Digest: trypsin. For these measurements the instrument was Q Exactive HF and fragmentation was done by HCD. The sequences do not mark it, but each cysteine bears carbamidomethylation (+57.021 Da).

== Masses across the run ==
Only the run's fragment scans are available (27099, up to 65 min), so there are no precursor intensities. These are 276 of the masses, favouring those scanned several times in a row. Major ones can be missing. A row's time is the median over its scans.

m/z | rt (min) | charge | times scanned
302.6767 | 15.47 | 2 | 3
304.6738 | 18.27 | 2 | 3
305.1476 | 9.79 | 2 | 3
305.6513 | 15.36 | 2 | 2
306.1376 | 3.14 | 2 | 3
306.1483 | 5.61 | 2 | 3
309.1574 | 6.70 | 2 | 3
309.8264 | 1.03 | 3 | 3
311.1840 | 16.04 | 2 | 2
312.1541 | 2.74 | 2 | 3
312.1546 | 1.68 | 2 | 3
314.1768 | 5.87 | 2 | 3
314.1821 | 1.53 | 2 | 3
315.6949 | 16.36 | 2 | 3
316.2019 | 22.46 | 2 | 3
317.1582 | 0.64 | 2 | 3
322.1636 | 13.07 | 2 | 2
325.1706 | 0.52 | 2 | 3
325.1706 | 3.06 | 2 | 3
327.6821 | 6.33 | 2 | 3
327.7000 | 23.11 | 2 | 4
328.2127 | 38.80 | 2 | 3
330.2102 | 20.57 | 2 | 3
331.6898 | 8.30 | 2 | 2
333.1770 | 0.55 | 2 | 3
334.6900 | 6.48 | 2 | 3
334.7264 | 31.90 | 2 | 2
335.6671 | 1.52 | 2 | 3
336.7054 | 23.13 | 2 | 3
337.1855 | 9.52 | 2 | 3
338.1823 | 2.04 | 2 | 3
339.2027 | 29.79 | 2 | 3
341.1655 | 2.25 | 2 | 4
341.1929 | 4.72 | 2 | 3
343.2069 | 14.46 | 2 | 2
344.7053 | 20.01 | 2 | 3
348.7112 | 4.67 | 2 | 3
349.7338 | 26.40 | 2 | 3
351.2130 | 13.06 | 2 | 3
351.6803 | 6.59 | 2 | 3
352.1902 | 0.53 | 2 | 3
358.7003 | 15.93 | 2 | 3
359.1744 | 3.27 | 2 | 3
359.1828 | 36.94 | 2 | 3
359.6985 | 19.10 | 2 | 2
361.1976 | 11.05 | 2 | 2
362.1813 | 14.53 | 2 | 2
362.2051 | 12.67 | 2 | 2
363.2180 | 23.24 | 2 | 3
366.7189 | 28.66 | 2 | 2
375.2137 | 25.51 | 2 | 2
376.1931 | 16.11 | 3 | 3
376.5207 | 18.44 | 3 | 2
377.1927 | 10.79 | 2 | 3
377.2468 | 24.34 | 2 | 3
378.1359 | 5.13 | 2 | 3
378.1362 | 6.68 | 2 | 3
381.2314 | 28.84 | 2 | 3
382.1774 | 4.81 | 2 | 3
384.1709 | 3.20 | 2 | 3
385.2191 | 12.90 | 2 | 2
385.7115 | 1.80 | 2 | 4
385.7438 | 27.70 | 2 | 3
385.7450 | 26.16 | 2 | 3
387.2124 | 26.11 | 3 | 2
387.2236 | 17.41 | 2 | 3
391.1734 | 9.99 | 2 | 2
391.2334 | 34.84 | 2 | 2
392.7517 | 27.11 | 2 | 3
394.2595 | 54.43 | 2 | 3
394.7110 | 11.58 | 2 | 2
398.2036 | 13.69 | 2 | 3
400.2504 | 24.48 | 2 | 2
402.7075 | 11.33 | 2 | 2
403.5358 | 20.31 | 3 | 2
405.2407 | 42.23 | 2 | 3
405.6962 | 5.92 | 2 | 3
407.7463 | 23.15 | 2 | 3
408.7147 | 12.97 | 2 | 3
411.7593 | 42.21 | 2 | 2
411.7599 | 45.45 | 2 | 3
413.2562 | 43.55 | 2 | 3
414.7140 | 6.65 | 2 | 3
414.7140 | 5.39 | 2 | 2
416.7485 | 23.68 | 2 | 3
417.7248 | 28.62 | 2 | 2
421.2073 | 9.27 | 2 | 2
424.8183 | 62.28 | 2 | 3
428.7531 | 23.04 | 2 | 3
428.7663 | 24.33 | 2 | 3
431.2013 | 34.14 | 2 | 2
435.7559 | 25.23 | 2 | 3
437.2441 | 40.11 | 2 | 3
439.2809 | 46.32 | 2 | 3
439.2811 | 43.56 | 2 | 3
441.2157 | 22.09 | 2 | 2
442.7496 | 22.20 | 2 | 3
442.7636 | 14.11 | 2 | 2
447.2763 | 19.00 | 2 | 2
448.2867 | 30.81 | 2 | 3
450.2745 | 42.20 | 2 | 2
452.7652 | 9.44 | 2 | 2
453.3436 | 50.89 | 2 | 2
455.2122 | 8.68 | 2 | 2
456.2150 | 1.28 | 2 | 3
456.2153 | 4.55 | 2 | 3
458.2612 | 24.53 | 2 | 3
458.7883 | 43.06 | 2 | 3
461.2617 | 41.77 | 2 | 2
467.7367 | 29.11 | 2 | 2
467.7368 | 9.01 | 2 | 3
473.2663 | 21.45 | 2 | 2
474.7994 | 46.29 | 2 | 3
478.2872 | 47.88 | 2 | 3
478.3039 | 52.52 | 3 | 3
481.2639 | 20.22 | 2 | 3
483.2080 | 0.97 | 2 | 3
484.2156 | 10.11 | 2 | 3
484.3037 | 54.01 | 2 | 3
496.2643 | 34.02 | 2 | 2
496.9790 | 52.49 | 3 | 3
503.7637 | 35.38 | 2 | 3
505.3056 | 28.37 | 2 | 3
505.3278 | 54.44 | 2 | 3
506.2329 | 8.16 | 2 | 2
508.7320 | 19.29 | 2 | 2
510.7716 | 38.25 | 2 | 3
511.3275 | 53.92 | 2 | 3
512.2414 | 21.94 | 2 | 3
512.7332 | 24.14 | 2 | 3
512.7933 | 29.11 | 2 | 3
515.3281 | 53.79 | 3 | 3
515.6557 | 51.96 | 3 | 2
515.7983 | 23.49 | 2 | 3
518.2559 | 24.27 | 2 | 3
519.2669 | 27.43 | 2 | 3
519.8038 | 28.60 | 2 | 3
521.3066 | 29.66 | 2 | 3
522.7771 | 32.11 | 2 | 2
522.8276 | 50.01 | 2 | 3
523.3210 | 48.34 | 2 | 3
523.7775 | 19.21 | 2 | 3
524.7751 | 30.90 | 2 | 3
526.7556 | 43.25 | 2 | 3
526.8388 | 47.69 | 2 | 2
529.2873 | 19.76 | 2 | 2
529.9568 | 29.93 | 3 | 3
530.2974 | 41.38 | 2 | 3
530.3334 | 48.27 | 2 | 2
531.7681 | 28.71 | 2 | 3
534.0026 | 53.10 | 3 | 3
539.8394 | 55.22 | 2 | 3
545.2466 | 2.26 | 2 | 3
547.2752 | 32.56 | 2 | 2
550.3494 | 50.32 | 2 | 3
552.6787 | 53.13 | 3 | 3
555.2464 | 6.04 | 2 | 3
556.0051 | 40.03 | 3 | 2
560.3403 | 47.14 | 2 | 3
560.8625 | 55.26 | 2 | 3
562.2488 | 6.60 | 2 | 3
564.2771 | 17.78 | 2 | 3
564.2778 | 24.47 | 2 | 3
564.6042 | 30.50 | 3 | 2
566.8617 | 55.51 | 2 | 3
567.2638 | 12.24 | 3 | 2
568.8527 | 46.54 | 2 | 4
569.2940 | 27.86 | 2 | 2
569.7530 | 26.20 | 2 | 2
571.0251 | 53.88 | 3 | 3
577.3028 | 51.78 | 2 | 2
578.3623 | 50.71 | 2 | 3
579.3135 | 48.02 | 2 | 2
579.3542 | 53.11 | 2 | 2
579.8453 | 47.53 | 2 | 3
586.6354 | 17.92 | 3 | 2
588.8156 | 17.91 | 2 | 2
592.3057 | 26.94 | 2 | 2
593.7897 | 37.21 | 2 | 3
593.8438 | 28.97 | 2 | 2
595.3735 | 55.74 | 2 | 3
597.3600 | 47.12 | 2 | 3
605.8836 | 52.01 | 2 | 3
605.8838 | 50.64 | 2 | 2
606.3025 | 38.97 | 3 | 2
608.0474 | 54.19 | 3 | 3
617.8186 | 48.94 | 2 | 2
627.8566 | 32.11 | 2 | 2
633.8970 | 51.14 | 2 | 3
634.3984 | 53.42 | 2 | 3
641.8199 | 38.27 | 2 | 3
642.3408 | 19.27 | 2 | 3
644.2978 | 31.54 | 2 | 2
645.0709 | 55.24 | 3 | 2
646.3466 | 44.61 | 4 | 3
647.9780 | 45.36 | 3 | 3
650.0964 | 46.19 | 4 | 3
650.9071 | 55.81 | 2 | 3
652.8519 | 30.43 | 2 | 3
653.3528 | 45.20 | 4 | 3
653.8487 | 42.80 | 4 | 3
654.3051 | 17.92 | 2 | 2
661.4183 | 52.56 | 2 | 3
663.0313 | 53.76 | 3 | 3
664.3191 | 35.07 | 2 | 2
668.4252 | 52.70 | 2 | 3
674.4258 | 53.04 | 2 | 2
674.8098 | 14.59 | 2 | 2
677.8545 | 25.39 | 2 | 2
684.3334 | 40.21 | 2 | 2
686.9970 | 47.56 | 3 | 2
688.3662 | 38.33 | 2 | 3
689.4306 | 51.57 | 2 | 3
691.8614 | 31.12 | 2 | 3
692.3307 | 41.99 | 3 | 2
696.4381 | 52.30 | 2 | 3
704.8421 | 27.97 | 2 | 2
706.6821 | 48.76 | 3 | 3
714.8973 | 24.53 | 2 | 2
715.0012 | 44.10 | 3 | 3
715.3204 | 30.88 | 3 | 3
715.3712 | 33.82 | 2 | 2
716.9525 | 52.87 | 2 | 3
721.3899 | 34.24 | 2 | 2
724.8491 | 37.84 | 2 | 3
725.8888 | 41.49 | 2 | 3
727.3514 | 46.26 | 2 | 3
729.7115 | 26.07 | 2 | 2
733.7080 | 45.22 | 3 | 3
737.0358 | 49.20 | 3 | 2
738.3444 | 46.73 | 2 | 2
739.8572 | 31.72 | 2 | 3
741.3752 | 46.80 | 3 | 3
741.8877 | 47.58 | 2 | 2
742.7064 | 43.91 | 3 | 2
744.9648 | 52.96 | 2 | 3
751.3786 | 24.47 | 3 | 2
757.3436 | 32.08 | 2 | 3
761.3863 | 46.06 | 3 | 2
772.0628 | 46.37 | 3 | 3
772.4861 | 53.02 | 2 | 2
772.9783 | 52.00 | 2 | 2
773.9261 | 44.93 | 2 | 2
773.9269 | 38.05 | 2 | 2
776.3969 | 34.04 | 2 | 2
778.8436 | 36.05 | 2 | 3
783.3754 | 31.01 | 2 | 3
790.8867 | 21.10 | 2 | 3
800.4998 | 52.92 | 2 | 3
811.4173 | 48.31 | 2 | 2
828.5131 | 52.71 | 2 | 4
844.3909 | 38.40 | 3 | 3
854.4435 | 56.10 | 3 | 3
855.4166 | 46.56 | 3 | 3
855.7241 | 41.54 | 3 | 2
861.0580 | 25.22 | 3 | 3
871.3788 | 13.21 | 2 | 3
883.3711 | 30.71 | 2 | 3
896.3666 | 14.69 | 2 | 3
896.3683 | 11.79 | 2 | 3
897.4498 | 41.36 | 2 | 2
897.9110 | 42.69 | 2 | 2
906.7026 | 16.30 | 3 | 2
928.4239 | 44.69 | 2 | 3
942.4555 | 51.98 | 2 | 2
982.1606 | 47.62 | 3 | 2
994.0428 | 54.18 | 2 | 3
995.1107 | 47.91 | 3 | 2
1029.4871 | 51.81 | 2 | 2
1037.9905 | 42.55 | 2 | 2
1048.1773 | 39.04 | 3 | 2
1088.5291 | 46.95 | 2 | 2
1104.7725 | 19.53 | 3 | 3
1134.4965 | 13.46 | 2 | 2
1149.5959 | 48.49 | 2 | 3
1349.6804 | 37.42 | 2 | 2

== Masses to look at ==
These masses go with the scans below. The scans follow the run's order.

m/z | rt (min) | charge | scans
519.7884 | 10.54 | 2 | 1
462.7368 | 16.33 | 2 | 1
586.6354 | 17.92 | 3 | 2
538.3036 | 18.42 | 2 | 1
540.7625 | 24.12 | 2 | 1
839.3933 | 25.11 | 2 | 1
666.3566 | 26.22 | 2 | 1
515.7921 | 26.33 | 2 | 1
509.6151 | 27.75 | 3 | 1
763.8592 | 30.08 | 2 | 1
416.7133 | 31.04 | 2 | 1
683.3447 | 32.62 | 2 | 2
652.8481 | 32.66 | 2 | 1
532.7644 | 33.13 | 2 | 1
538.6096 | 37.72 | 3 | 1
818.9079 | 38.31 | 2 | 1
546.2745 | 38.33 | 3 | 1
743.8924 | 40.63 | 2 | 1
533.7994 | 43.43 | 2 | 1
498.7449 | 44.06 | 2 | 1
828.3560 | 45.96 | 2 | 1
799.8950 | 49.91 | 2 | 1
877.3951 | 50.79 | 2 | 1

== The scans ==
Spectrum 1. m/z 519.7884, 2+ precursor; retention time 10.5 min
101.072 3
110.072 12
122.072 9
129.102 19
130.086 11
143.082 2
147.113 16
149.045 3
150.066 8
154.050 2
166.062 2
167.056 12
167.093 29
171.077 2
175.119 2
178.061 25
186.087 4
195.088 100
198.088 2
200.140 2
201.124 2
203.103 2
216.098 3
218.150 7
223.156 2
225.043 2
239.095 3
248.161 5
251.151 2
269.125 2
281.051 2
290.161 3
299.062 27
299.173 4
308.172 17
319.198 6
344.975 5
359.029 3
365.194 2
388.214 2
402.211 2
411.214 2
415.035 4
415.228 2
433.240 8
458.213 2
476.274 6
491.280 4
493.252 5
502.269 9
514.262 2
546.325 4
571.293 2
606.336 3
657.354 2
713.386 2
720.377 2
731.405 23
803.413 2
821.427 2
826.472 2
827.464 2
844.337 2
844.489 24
Proposed sequence: GHLGQINTAK (secure)
Peak identities: 147.113 = y1, 218.150 = y2, 319.198 = y3, 433.240 = y4, 546.325 = y5, 731.405 = y7, 844.489 = y8, 491.280 = y9++, 195.088 = b2, 308.172 = b3, 365.194 = b4, 493.252 = b5, 606.336 = b6, 720.377 = b7, 821.427 = b8, 411.214 = b8++, 129.102 = y1-H2O, 130.086 = y1-NH3, 200.140 = y2-H2O, 201.124 = y2-NH3, 415.228 = y4-H2O, 657.354 = y6-NH3, 826.472 = y8-H2O, 827.464 = y8-NH3, 290.161 = b3-H2O, 803.413 = b8-H2O, 402.211 = b8-H2O++, 167.093 = a2, 186.087 = int GQ, 198.088 = int NT-H2O, 216.098 = int NT, 223.156 = int HL-CO, 251.151 = int HL, 299.173 = int LGQ, 101.072 = imm Q, 110.072 = imm H

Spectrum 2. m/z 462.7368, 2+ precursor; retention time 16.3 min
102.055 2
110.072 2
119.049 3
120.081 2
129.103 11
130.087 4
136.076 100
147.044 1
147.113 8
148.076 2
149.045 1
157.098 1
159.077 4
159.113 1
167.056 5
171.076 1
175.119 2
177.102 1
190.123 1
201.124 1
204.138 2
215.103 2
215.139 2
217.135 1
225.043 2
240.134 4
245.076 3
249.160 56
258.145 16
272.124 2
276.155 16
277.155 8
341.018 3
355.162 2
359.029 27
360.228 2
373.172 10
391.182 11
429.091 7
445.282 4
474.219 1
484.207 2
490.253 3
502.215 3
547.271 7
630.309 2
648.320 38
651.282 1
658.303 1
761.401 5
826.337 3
Proposed sequence: YITGVDEK (secure)
Peak identities: 147.113 = y1, 276.155 = y2, 391.182 = y3, 490.253 = y4, 547.271 = y5, 648.320 = y6, 761.401 = y7, 277.155 = b2, 129.103 = y1-H2O, 130.087 = y1-NH3, 258.145 = y2-H2O, 373.172 = y3-H2O, 630.309 = y6-H2O, 249.160 = a2, 157.098 = int GV, 159.077 = int TG, 215.103 = int VD, 215.139 = int IT, 245.076 = int DE, 272.124 = int GVD, 102.055 = imm E, 136.076 = imm Y

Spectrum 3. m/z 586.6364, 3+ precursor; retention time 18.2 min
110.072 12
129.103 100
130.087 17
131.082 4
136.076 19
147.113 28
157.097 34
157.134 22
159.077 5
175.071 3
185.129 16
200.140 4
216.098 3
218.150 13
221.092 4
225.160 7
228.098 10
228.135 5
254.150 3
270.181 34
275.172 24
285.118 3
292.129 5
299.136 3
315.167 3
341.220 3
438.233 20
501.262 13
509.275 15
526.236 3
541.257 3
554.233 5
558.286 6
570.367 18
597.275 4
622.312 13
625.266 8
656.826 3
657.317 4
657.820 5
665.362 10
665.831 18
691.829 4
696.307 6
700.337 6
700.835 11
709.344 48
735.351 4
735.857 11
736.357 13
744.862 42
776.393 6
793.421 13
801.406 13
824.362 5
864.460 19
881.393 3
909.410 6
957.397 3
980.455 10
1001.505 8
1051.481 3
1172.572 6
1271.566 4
Proposed sequence: GVIASSAGNHAQGVAYGAK (secure)
Peak identities: 147.113 = y1, 218.150 = y2, 275.172 = y3, 438.233 = y4, 509.275 = y5, 665.362 = y7, 793.421 = y8, 864.460 = y9, 1001.505 = y10, 501.262 = y10++, 558.286 = y11++, 1172.572 = y12, 622.312 = y13++, 665.831 = y14++, 709.344 = y15++, 744.862 = y16++, 801.406 = y17++, 157.097 = b2, 270.181 = b3, 341.220 = b4, 130.087 = y1-NH3, 200.140 = y2-H2O, 776.393 = y8-NH3, 656.826 = y14-H2O++, 657.317 = y14-NH3++, 700.337 = y15-H2O++, 700.835 = y15-NH3++, 735.857 = y16-H2O++, 736.357 = y16-NH3++, 129.103 = a2, 131.082 = int AS-CO, 157.134 = int IA-CO, 159.077 = int AS, 175.071 = int SS, 185.129 = int IA, 216.098 = int SAG, 221.092 = int YG, 228.135 = int GVA, 292.129 = int AYG, 110.072 = imm H, 136.076 = imm Y, 657.820 = y14-NH3++ isotope

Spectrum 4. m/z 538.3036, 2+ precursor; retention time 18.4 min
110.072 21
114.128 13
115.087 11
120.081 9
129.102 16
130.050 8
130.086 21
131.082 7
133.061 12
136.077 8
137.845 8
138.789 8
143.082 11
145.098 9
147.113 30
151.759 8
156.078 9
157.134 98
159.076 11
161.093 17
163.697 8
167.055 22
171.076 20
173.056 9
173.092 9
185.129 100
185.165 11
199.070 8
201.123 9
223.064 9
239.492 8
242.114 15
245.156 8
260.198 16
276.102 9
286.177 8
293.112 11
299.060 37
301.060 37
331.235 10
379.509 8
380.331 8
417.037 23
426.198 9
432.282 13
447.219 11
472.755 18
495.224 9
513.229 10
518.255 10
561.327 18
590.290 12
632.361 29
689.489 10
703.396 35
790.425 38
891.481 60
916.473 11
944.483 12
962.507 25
Proposed sequence: IATSAAETAIK (secure)
Peak identities: 147.113 = y1, 260.198 = y2, 331.235 = y3, 432.282 = y4, 561.327 = y5, 632.361 = y6, 703.396 = y7, 790.425 = y8, 891.481 = y9, 962.507 = y10, 185.129 = b2, 286.177 = b3, 129.102 = y1-H2O, 130.086 = y1-NH3, 472.755 = y10-H2O++, 157.134 = a2, 115.087 = int AA-CO, 131.082 = int SA-CO, 143.082 = int AA, 145.098 = int AT-CO, 159.076 = int SA, 173.092 = int AT

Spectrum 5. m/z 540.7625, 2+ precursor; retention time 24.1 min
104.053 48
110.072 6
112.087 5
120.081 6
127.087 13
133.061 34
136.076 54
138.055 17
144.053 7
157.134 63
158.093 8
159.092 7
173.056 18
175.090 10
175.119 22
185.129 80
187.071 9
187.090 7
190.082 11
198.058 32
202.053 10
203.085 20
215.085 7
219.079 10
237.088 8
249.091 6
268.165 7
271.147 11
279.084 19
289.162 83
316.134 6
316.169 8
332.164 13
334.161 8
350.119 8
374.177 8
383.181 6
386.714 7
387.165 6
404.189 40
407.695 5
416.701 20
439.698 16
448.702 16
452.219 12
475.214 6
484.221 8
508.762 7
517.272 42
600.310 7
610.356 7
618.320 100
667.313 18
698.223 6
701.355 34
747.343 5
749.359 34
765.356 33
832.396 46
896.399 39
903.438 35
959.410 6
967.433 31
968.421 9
Proposed sequence: IAMM[Oxidation]TLDGGR (probable); else IAM[Oxidation]MTLDGGR (outside chance)
Same sequence; the site is what is uncertain.
Peak identities for the first candidate: 175.119 = y1, 289.162 = y3, 404.189 = y4, 517.272 = y5, 618.320 = y6, 765.356 = y7, 383.181 = y7++, 896.399 = y8, 448.702 = y8++, 967.433 = y9, 484.221 = y9++, 185.129 = b2, 316.169 = b3, 158.093 = y1-NH3, 387.165 = y4-NH3, 600.310 = y6-H2O, 701.355 = y7-CH4SO, 747.343 = y7-H2O, 374.177 = y7-H2O++, 832.396 = y8-CH4SO, 416.701 = y8-CH4SO++, 439.698 = y8-H2O++, 903.438 = y9-CH4SO, 452.219 = y9-CH4SO++, 475.214 = y9-H2O++, 157.134 = a2, 508.762 = precursor-CH4SO++, 173.056 = int DG, 175.090 = int AM-CO, 203.085 = int AM, 249.091 = int M[Oxidation]T, 279.084 = int MM[Oxidation], 350.119 = int AMM[Oxidation], 104.053 = imm M, 112.087 = imm R-NH3

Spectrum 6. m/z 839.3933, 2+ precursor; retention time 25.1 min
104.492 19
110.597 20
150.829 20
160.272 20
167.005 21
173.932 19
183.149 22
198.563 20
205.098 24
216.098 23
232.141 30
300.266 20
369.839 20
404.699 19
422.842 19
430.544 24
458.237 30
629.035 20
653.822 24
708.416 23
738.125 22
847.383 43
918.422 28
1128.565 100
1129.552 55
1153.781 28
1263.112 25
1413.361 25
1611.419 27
Proposed sequence: GFGSSNPIASNSTPEGR (probable)
Peak identities: 232.141 = y2, 458.237 = y4, 847.383 = y8, 1128.565 = y11, 205.098 = b2

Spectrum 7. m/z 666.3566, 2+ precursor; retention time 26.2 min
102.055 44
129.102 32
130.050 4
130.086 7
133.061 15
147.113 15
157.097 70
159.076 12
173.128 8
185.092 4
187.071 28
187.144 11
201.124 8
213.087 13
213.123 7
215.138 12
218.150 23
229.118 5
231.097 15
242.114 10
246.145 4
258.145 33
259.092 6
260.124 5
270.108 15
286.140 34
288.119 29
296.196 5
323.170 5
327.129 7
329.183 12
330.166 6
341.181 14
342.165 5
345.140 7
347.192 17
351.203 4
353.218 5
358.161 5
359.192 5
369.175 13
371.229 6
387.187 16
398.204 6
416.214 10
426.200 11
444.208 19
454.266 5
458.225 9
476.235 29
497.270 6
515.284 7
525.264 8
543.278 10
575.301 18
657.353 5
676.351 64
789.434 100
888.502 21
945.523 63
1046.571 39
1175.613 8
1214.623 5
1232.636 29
Proposed sequence: VGETGVITVEEAK (secure)
Peak identities: 147.113 = y1, 218.150 = y2, 347.192 = y3, 476.235 = y4, 575.301 = y5, 676.351 = y6, 789.434 = y7, 888.502 = y8, 945.523 = y9, 1046.571 = y10, 1175.613 = y11, 1232.636 = y12, 157.097 = b2, 286.140 = b3, 387.187 = b4, 444.208 = b5, 543.278 = b6, 130.086 = y1-NH3, 201.124 = y2-NH3, 329.183 = y3-H2O, 330.166 = y3-NH3, 458.225 = y4-H2O, 1214.623 = y12-H2O, 369.175 = b4-H2O, 426.200 = b5-H2O, 525.264 = b6-H2O, 129.102 = a2, 258.145 = a3, 359.192 = a4, 416.214 = a5, 515.284 = a6, 657.353 = precursor-H2O++, 159.076 = int TG, 187.071 = int GE, 187.144 = int IT-CO, 213.087 = int ET-H2O, 215.138 = int IT, 229.118 = int VE, 231.097 = int ET, 259.092 = int EE, 270.108 = int GET-H2O, 288.119 = int GET, 345.140 = int GETG, 358.161 = int VEE, 371.229 = int TGVI, 102.055 = imm E

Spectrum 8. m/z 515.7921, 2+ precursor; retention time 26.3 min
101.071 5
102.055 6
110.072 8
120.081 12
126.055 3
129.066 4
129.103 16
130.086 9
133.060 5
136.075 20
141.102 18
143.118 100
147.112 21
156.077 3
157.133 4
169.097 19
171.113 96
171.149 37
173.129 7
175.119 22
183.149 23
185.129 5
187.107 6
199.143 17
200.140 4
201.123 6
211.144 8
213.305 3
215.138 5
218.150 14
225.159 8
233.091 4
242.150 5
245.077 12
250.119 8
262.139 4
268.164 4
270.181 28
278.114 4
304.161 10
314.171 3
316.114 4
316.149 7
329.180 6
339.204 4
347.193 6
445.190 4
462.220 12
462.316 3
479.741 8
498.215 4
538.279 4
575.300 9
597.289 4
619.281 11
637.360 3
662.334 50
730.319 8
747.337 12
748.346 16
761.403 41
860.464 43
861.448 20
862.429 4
Proposed sequence: AVVVSLDEAK (secure)
Peak identities: 147.112 = y1, 218.150 = y2, 347.193 = y3, 462.220 = y4, 575.300 = y5, 662.334 = y6, 761.403 = y7, 860.464 = y8, 171.113 = b2, 270.181 = b3, 129.103 = y1-H2O, 130.086 = y1-NH3, 200.140 = y2-H2O, 201.123 = y2-NH3, 329.180 = y3-H2O, 445.190 = y4-NH3, 143.118 = a2, 169.097 = int VS-H2O, 171.149 = int VV-CO, 187.107 = int VS, 199.143 = int VV, 245.077 = int DE, 316.114 = int DEA, 316.149 = int SLD, 102.055 = imm E

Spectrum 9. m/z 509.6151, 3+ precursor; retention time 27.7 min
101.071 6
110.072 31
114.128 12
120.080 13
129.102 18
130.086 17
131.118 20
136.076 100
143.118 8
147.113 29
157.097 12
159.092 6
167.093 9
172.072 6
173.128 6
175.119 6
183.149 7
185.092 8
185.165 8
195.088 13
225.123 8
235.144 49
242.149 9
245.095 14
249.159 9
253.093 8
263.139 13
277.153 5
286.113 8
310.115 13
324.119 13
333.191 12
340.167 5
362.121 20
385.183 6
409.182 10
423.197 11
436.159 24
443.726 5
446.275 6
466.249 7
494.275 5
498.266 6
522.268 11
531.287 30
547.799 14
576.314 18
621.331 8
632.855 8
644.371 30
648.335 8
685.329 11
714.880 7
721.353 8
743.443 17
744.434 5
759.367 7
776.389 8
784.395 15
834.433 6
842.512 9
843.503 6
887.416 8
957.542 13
Proposed sequence: VYIGHDVVIGNNVK (secure)
Peak identities: 147.113 = y1, 531.287 = y5, 644.371 = y6, 743.443 = y7, 842.512 = y8, 957.542 = y9, 547.799 = y10++, 576.314 = y11++, 632.855 = y12++, 263.139 = b2, 685.329 = b6, 784.395 = b7, 129.102 = y1-H2O, 130.086 = y1-NH3, 235.144 = a2, 167.093 = int GH-CO, 172.072 = int GN, 195.088 = int GH, 249.159 = int YI-CO, 253.093 = int HD, 277.153 = int YI, 286.113 = int GNN, 310.115 = int GHD, 385.183 = int GNNV, 409.182 = int GHDV, 423.197 = int IGHD, 110.072 = imm H, 136.076 = imm Y

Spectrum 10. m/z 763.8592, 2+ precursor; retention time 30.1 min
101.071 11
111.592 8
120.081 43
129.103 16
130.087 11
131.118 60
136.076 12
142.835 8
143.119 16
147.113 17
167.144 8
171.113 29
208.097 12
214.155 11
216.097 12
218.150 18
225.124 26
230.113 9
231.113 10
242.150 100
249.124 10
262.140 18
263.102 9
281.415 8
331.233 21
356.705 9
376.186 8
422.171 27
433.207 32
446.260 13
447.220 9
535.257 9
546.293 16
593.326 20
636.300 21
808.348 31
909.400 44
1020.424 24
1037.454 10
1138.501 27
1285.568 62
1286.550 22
Proposed sequence: LQFTQTGDTLCDK (secure)
Peak identities: 147.113 = y1, 262.140 = y2, 422.171 = y3, 535.257 = y4, 636.300 = y5, 808.348 = y7, 909.400 = y8, 1037.454 = y9, 1138.501 = y10, 1285.568 = y11, 242.150 = b2, 129.103 = y1-H2O, 130.087 = y1-NH3, 1020.424 = y9-NH3, 225.124 = b2-NH3, 214.155 = a2, 230.113 = int TQ, 231.113 = int FT-H2O, 249.124 = int FT, 101.071 = imm Q, 120.081 = imm F

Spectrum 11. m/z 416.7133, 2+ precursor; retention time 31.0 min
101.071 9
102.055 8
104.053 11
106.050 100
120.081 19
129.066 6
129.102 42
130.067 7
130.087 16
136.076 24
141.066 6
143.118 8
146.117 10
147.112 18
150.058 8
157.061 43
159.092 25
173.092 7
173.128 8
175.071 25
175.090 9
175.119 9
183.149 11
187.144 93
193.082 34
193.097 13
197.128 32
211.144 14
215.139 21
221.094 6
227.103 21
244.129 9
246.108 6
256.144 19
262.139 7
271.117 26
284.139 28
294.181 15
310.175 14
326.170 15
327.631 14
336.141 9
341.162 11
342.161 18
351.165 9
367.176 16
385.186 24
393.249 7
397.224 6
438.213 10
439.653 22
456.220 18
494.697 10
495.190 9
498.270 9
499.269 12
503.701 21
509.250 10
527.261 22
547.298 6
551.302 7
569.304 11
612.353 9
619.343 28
Proposed sequence: IPWTAASS (secure)
Peak identities: 106.050 = y1, 193.082 = y2, 211.144 = b2, 397.224 = b3, 498.270 = b4, 569.304 = b5, 175.071 = y2-H2O, 246.108 = y3-H2O, 551.302 = b5-H2O, 183.149 = a2, 244.129 = int TAA, 367.176 = int PWT-H2O, 385.186 = int PWT, 456.220 = int PWTA, 527.261 = int PWTAA, 159.092 = imm W

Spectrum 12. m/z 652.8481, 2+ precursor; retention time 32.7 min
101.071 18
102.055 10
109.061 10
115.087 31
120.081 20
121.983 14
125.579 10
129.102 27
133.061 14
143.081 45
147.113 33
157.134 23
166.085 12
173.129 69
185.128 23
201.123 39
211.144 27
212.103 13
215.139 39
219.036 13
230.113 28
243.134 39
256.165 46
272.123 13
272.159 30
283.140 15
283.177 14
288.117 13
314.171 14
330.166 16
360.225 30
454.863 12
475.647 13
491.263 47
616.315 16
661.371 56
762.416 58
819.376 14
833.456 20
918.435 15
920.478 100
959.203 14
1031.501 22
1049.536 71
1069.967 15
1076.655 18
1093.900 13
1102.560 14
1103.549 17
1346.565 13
Proposed sequence: AAIESATGIMNVK (secure)
Peak identities: 147.113 = y1, 360.225 = y3, 491.263 = y4, 661.371 = y6, 762.416 = y7, 833.456 = y8, 920.478 = y9, 1049.536 = y10, 143.081 = b2, 256.165 = b3, 129.102 = y1-H2O, 115.087 = a2, 157.134 = int AI-CO, 185.128 = int AI, 212.103 = int ATG-H2O, 215.139 = int IE-CO, 230.113 = int ATG, 243.134 = int IE, 272.159 = int TGI, 288.117 = int ESA, 314.171 = int AIE, 330.166 = int IES, 102.055 = imm E

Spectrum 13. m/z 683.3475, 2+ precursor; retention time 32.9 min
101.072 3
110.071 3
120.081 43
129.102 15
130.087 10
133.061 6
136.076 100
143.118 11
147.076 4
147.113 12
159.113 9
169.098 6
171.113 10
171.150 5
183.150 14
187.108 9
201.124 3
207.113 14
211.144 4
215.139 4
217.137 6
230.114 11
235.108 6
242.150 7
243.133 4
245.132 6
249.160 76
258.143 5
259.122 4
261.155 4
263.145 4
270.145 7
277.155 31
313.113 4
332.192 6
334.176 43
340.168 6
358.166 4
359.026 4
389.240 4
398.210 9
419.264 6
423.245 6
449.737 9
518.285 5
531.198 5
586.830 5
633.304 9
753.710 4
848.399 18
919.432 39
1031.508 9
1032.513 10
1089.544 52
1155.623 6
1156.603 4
Proposed sequence: YLGIASQDELEK (secure)
Peak identities: 147.113 = y1, 389.240 = y3, 518.285 = y4, 633.304 = y5, 919.432 = y8, 1032.513 = y9, 1089.544 = y10, 277.155 = b2, 334.176 = b3, 848.399 = b8, 129.102 = y1-H2O, 130.087 = y1-NH3, 258.143 = y2-H2O, 249.160 = a2, 143.118 = int LG-CO, 171.113 = int LG, 215.139 = int EL-CO, 242.150 = int GIA, 243.133 = int EL, 101.072 = imm Q, 136.076 = imm Y

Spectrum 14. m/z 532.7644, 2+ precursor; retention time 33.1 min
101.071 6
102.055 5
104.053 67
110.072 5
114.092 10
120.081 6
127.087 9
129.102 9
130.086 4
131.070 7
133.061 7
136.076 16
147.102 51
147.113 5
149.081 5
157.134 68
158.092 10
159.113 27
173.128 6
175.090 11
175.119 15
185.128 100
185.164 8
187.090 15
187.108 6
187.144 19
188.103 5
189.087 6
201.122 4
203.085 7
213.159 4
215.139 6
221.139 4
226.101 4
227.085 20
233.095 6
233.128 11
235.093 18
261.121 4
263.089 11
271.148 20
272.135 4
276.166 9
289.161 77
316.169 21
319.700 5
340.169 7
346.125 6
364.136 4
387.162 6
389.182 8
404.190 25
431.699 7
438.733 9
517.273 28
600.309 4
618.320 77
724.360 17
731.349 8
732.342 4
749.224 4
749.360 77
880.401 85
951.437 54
Compared with scan 5, the neutral mass is about 16.00 Da lighter. The peaks in common include scan 5's b2, b3, y1, y3, y4, y5 and y6. Shifted by that mass: scan 5's y7 to 749.360, y8 to 880.401, y9 to 951.437.
Proposed sequence: IAMMTLDGGR (secure)
Peak identities: 175.119 = y1, 289.161 = y3, 404.190 = y4, 517.273 = y5, 618.320 = y6, 749.360 = y7, 880.401 = y8, 951.437 = y9, 185.128 = b2, 316.169 = b3, 158.092 = y1-NH3, 272.135 = y3-NH3, 387.162 = y4-NH3, 600.309 = y6-H2O, 731.349 = y7-H2O, 431.699 = y8-H2O++, 157.134 = a2, 175.090 = int AM-CO, 187.144 = int TL-CO, 203.085 = int AM, 215.139 = int TL, 233.095 = int MT, 235.093 = int MM-CO, 263.089 = int MM, 346.125 = int MMT-H2O, 364.136 = int MMT, 104.053 = imm M

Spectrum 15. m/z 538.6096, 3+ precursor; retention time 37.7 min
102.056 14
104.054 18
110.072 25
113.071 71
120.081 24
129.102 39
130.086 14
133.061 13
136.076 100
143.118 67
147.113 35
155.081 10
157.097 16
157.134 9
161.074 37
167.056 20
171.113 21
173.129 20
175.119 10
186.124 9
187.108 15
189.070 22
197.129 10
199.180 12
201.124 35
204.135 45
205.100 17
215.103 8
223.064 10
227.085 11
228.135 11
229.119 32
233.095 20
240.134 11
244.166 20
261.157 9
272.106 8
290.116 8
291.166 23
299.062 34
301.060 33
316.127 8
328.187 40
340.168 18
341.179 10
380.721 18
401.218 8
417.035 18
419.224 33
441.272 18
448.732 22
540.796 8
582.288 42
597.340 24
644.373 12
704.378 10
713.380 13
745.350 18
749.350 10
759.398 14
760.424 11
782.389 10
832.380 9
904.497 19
Proposed sequence: GMTMIALHN[Deamidated]GGGVGIGK (secure)
Peak identities: 147.113 = y1, 204.135 = y2, 644.373 = y8, 759.398 = y9, 448.732 = y10++, 540.796 = y12++, 597.340 = y13++, 713.380 = y15++, 189.070 = b2, 290.116 = b3, 129.102 = y1-H2O, 130.086 = y1-NH3, 186.124 = y2-H2O, 187.108 = y2-NH3, 704.378 = y15-H2O++, 272.106 = b3-H2O, 161.074 = a2, 228.135 = int GIG, 104.054 = imm M, 110.072 = imm H

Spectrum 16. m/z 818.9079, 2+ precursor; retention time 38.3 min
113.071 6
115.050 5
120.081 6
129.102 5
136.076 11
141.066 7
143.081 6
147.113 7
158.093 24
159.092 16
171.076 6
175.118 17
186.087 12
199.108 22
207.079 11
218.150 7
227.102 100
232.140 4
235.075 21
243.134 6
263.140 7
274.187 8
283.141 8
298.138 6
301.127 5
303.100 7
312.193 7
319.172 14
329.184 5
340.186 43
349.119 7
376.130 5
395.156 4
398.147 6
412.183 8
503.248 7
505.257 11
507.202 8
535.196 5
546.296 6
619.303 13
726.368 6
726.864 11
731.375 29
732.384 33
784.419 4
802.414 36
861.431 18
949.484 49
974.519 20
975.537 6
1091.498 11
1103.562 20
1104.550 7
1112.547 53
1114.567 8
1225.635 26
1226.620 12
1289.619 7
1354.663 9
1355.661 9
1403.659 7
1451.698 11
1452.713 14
Proposed sequence: NAPEIYFAGQNISGR (secure)
Peak identities: 175.118 = y1, 232.140 = y2, 319.172 = y3, 546.296 = y5, 731.375 = y7, 802.414 = y8, 949.484 = y9, 1112.547 = y10, 1225.635 = y11, 1354.663 = y12, 726.368 = y13++, 186.087 = b2, 283.141 = b3, 412.183 = b4, 395.156 = b4-NH3, 158.093 = a2, 298.138 = int APE, 340.186 = int PEI, 503.248 = int PEIY, 120.081 = imm F, 136.076 = imm Y, 1355.661 = y12 isotope

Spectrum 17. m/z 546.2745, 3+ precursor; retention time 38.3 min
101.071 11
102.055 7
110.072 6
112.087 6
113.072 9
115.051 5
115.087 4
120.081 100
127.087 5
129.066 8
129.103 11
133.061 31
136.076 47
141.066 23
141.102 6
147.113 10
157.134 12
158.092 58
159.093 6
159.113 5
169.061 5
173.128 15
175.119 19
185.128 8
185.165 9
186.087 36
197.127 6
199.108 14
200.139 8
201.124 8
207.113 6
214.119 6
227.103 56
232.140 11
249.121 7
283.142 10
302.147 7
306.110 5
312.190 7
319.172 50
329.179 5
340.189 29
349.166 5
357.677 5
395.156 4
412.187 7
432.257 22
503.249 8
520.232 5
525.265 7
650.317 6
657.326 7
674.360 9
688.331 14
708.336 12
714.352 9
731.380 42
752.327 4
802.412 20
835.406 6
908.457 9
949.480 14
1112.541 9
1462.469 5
The same neutral mass as scan 16, in a different charge state and at about the same time. Shared peaks include scan 16's b4, y1, y2, y3, y7, y8, y9 and y10.
Proposed sequence: NAPEIYFAGQNISGR (secure)
Peak identities: 175.119 = y1, 232.140 = y2, 319.172 = y3, 432.257 = y4, 674.360 = y6, 731.380 = y7, 802.412 = y8, 949.480 = y9, 1112.541 = y10, 186.087 = b2, 283.142 = b3, 412.187 = b4, 525.265 = b5, 688.331 = b6, 835.406 = b7, 302.147 = y3-NH3, 657.326 = y6-NH3, 714.352 = y7-NH3, 357.677 = y7-NH3++, 169.061 = b2-NH3, 395.156 = b4-NH3, 158.092 = a2, 129.066 = int AG, 173.128 = int IS-CO, 199.108 = int PE-CO, 201.124 = int IS, 227.103 = int PE, 340.189 = int PEI, 503.249 = int PEIY, 650.317 = int PEIYF, 101.071 = imm Q, 102.055 = imm E, 112.087 = imm R-NH3, 120.081 = imm F, 136.076 = imm Y

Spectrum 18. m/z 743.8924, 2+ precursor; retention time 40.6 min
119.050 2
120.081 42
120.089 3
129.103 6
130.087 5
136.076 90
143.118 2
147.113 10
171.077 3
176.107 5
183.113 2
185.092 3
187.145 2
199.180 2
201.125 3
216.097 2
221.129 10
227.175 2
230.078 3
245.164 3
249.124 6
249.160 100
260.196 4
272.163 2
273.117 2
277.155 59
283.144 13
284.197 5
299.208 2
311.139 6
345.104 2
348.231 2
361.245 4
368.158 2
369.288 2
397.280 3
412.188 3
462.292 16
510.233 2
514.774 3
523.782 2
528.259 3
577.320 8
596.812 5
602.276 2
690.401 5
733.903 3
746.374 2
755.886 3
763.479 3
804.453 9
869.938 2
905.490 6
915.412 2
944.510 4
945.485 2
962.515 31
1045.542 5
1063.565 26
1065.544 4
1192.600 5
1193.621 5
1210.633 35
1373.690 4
Proposed sequence: IYFTGTNLDTTIK (secure)
Peak identities: 147.113 = y1, 260.196 = y2, 361.245 = y3, 462.292 = y4, 577.320 = y5, 690.401 = y6, 804.453 = y7, 905.490 = y8, 962.515 = y9, 1063.565 = y10, 1210.633 = y11, 1373.690 = y12, 277.155 = b2, 129.103 = y1-H2O, 130.087 = y1-NH3, 944.510 = y9-H2O, 945.485 = y9-NH3, 1045.542 = y10-H2O, 596.812 = y11-H2O++, 249.160 = a2, 216.097 = int TN, 221.129 = int FT-CO, 249.124 = int FT, 273.117 = int GTN, 283.144 = int YF-CO, 311.139 = int YF, 412.188 = int YFT, 120.081 = imm F, 136.076 = imm Y

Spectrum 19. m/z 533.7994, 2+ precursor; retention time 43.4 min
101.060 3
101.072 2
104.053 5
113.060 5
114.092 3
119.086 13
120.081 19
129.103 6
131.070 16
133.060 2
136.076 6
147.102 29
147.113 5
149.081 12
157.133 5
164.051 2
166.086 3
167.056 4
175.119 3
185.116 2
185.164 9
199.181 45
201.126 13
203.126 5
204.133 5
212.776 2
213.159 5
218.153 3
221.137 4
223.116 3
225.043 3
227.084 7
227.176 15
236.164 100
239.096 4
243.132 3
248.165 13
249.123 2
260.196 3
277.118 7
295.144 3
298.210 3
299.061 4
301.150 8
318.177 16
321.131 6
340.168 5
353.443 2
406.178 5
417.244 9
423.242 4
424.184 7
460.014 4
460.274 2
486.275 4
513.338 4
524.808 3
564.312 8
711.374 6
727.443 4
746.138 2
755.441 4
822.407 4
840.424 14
Proposed sequence: IIEFFVNGK (secure)
Peak identities: 147.113 = y1, 204.133 = y2, 318.177 = y3, 417.244 = y4, 564.312 = y5, 711.374 = y6, 840.424 = y7, 227.176 = b2, 129.103 = y1-H2O, 301.150 = y3-NH3, 822.407 = y7-H2O, 199.181 = a2, 406.178 = int EFF-H2O, 424.184 = int EFF, 120.081 = imm F

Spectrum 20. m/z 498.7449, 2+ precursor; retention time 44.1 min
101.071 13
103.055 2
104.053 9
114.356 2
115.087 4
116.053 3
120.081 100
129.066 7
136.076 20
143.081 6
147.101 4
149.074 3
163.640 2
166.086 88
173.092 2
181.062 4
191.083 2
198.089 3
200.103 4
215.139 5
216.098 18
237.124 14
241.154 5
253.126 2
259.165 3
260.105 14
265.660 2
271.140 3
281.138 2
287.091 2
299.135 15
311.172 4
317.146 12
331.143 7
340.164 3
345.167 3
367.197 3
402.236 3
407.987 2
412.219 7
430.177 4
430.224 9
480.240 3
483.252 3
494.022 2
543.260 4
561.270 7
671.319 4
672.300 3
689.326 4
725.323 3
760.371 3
Proposed sequence: TNTIMQAAF (secure)
Peak identities: 166.086 = y1, 237.124 = y2, 216.098 = b2, 317.146 = b3, 561.270 = b5, 689.326 = b6, 760.371 = b7, 198.089 = b2-H2O, 299.135 = b3-H2O, 412.219 = b4-H2O, 543.260 = b5-H2O, 671.319 = b6-H2O, 672.300 = b6-NH3, 115.087 = int AA-CO, 143.081 = int AA, 200.103 = int QA, 215.139 = int TI, 260.105 = int MQ, 271.140 = int QAA, 331.143 = int MQA, 101.071 = imm Q, 104.053 = imm M, 120.081 = imm F

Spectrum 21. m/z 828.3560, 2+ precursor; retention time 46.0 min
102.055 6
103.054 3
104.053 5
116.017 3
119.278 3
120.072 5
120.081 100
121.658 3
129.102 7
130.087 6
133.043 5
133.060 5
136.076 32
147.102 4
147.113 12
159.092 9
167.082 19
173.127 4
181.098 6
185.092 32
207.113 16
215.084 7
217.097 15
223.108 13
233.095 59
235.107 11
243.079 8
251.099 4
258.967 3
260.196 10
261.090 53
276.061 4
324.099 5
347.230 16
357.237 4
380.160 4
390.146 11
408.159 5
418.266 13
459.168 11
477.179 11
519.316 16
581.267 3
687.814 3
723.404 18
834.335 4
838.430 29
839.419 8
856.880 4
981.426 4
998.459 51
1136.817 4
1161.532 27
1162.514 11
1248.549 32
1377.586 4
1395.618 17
Proposed sequence: EMFSYCDGFTASLK (secure)
Peak identities: 147.113 = y1, 260.196 = y2, 347.230 = y3, 418.266 = y4, 519.316 = y5, 723.404 = y7, 838.430 = y8, 998.459 = y9, 1161.532 = y10, 581.267 = y10++, 1248.549 = y11, 1395.618 = y12, 261.090 = b2, 408.159 = b3, 129.102 = y1-H2O, 130.087 = y1-NH3, 981.426 = y9-NH3, 243.079 = b2-H2O, 390.146 = b3-H2O, 477.179 = b4-H2O, 102.055 = a1, 233.095 = a2, 380.160 = a3, 207.113 = int FS-CO, 217.097 = int FS-H2O, 235.107 = int FS, 324.099 = int YC, 104.053 = imm M, 120.081 = imm F, 133.043 = imm C(cam), 136.076 = imm Y

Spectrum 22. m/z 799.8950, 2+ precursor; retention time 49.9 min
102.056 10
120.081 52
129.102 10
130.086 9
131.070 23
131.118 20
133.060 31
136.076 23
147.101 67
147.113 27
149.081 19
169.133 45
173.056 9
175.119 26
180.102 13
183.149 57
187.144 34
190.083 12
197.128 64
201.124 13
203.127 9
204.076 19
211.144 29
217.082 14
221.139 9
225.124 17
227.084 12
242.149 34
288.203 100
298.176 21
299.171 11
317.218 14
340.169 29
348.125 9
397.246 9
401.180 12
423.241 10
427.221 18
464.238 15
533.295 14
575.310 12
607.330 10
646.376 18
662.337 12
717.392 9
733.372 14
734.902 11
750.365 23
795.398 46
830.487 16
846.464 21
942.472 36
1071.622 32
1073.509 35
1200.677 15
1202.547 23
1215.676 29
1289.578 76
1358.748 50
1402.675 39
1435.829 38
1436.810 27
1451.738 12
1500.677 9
Proposed sequence: VPLSEMFGYATDLR (secure)
Peak identities: 175.119 = y1, 288.203 = y2, 575.310 = y5, 795.398 = y7, 942.472 = y8, 1073.509 = y9, 1202.547 = y10, 1289.578 = y11, 1402.675 = y12, 750.365 = y13++, 197.128 = b2, 397.246 = b4, 169.133 = a2, 298.176 = int PLS, 348.125 = int SEM, 427.221 = int PLSE, 102.056 = imm E, 120.081 = imm F, 136.076 = imm Y
Looks chimeric with: IQGTEGALALISEAVK/2 at m/z 800.45, with 147.113 = y1, 242.149 = b2, 299.171 = b3, 317.218 = y3, 533.295 = y5, 646.376 = y6, 1200.677 = y12, 1358.748 = y14

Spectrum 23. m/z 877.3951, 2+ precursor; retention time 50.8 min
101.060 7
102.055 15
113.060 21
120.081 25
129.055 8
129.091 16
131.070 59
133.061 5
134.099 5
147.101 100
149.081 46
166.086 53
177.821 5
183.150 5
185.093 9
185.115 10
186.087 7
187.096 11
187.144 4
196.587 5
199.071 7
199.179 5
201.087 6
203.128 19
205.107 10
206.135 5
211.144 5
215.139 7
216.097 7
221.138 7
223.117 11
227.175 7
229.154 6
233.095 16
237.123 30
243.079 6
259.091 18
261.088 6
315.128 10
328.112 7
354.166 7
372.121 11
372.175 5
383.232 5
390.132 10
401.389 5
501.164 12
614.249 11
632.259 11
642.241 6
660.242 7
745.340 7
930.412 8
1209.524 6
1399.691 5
Proposed sequence: EMEELLNAEEDTIAF (secure)
Peak identities: 166.086 = y1, 237.123 = y2, 261.088 = b2, 390.132 = b3, 632.259 = b5, 745.340 = b6, 930.412 = b8, 243.079 = b2-H2O, 372.121 = b3-H2O, 501.164 = b4-H2O, 614.249 = b5-H2O, 102.055 = a1, 233.095 = a2, 315.128 = int NAE, 354.166 = int EEL-H2O, 372.175 = int EEL, 120.081 = imm F

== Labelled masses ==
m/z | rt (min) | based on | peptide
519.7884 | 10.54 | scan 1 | GHLGQINTAK
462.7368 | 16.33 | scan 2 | YITGVDEK
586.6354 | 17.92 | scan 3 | GVIASSAGNHAQGVAYGAK
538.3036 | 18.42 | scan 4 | IATSAAETAIK
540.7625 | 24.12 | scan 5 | IAMM[Oxidation]TLDGGR (site uncertain)
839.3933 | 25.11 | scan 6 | GFGSSNPIASNSTPEGR
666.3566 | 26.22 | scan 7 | VGETGVITVEEAK
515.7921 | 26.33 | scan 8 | AVVVSLDEAK
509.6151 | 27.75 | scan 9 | VYIGHDVVIGNNVK
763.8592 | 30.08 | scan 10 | LQFTQTGDTLCDK
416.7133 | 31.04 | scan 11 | IPWTAASS
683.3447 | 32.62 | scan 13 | YLGIASQDELEK
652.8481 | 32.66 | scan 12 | AAIESATGIMNVK
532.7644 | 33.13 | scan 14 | IAMMTLDGGR
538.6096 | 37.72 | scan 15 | GMTMIALHN[Deamidated]GGGVGIGK
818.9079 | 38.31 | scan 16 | NAPEIYFAGQNISGR
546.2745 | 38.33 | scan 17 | NAPEIYFAGQNISGR
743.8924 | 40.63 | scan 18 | IYFTGTNLDTTIK
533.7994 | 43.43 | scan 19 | IIEFFVNGK
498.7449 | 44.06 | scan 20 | TNTIMQAAF
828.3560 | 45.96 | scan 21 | EMFSYCDGFTASLK
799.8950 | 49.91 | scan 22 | VPLSEMFGYATDLR
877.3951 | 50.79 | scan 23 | EMEELLNAEEDTIAF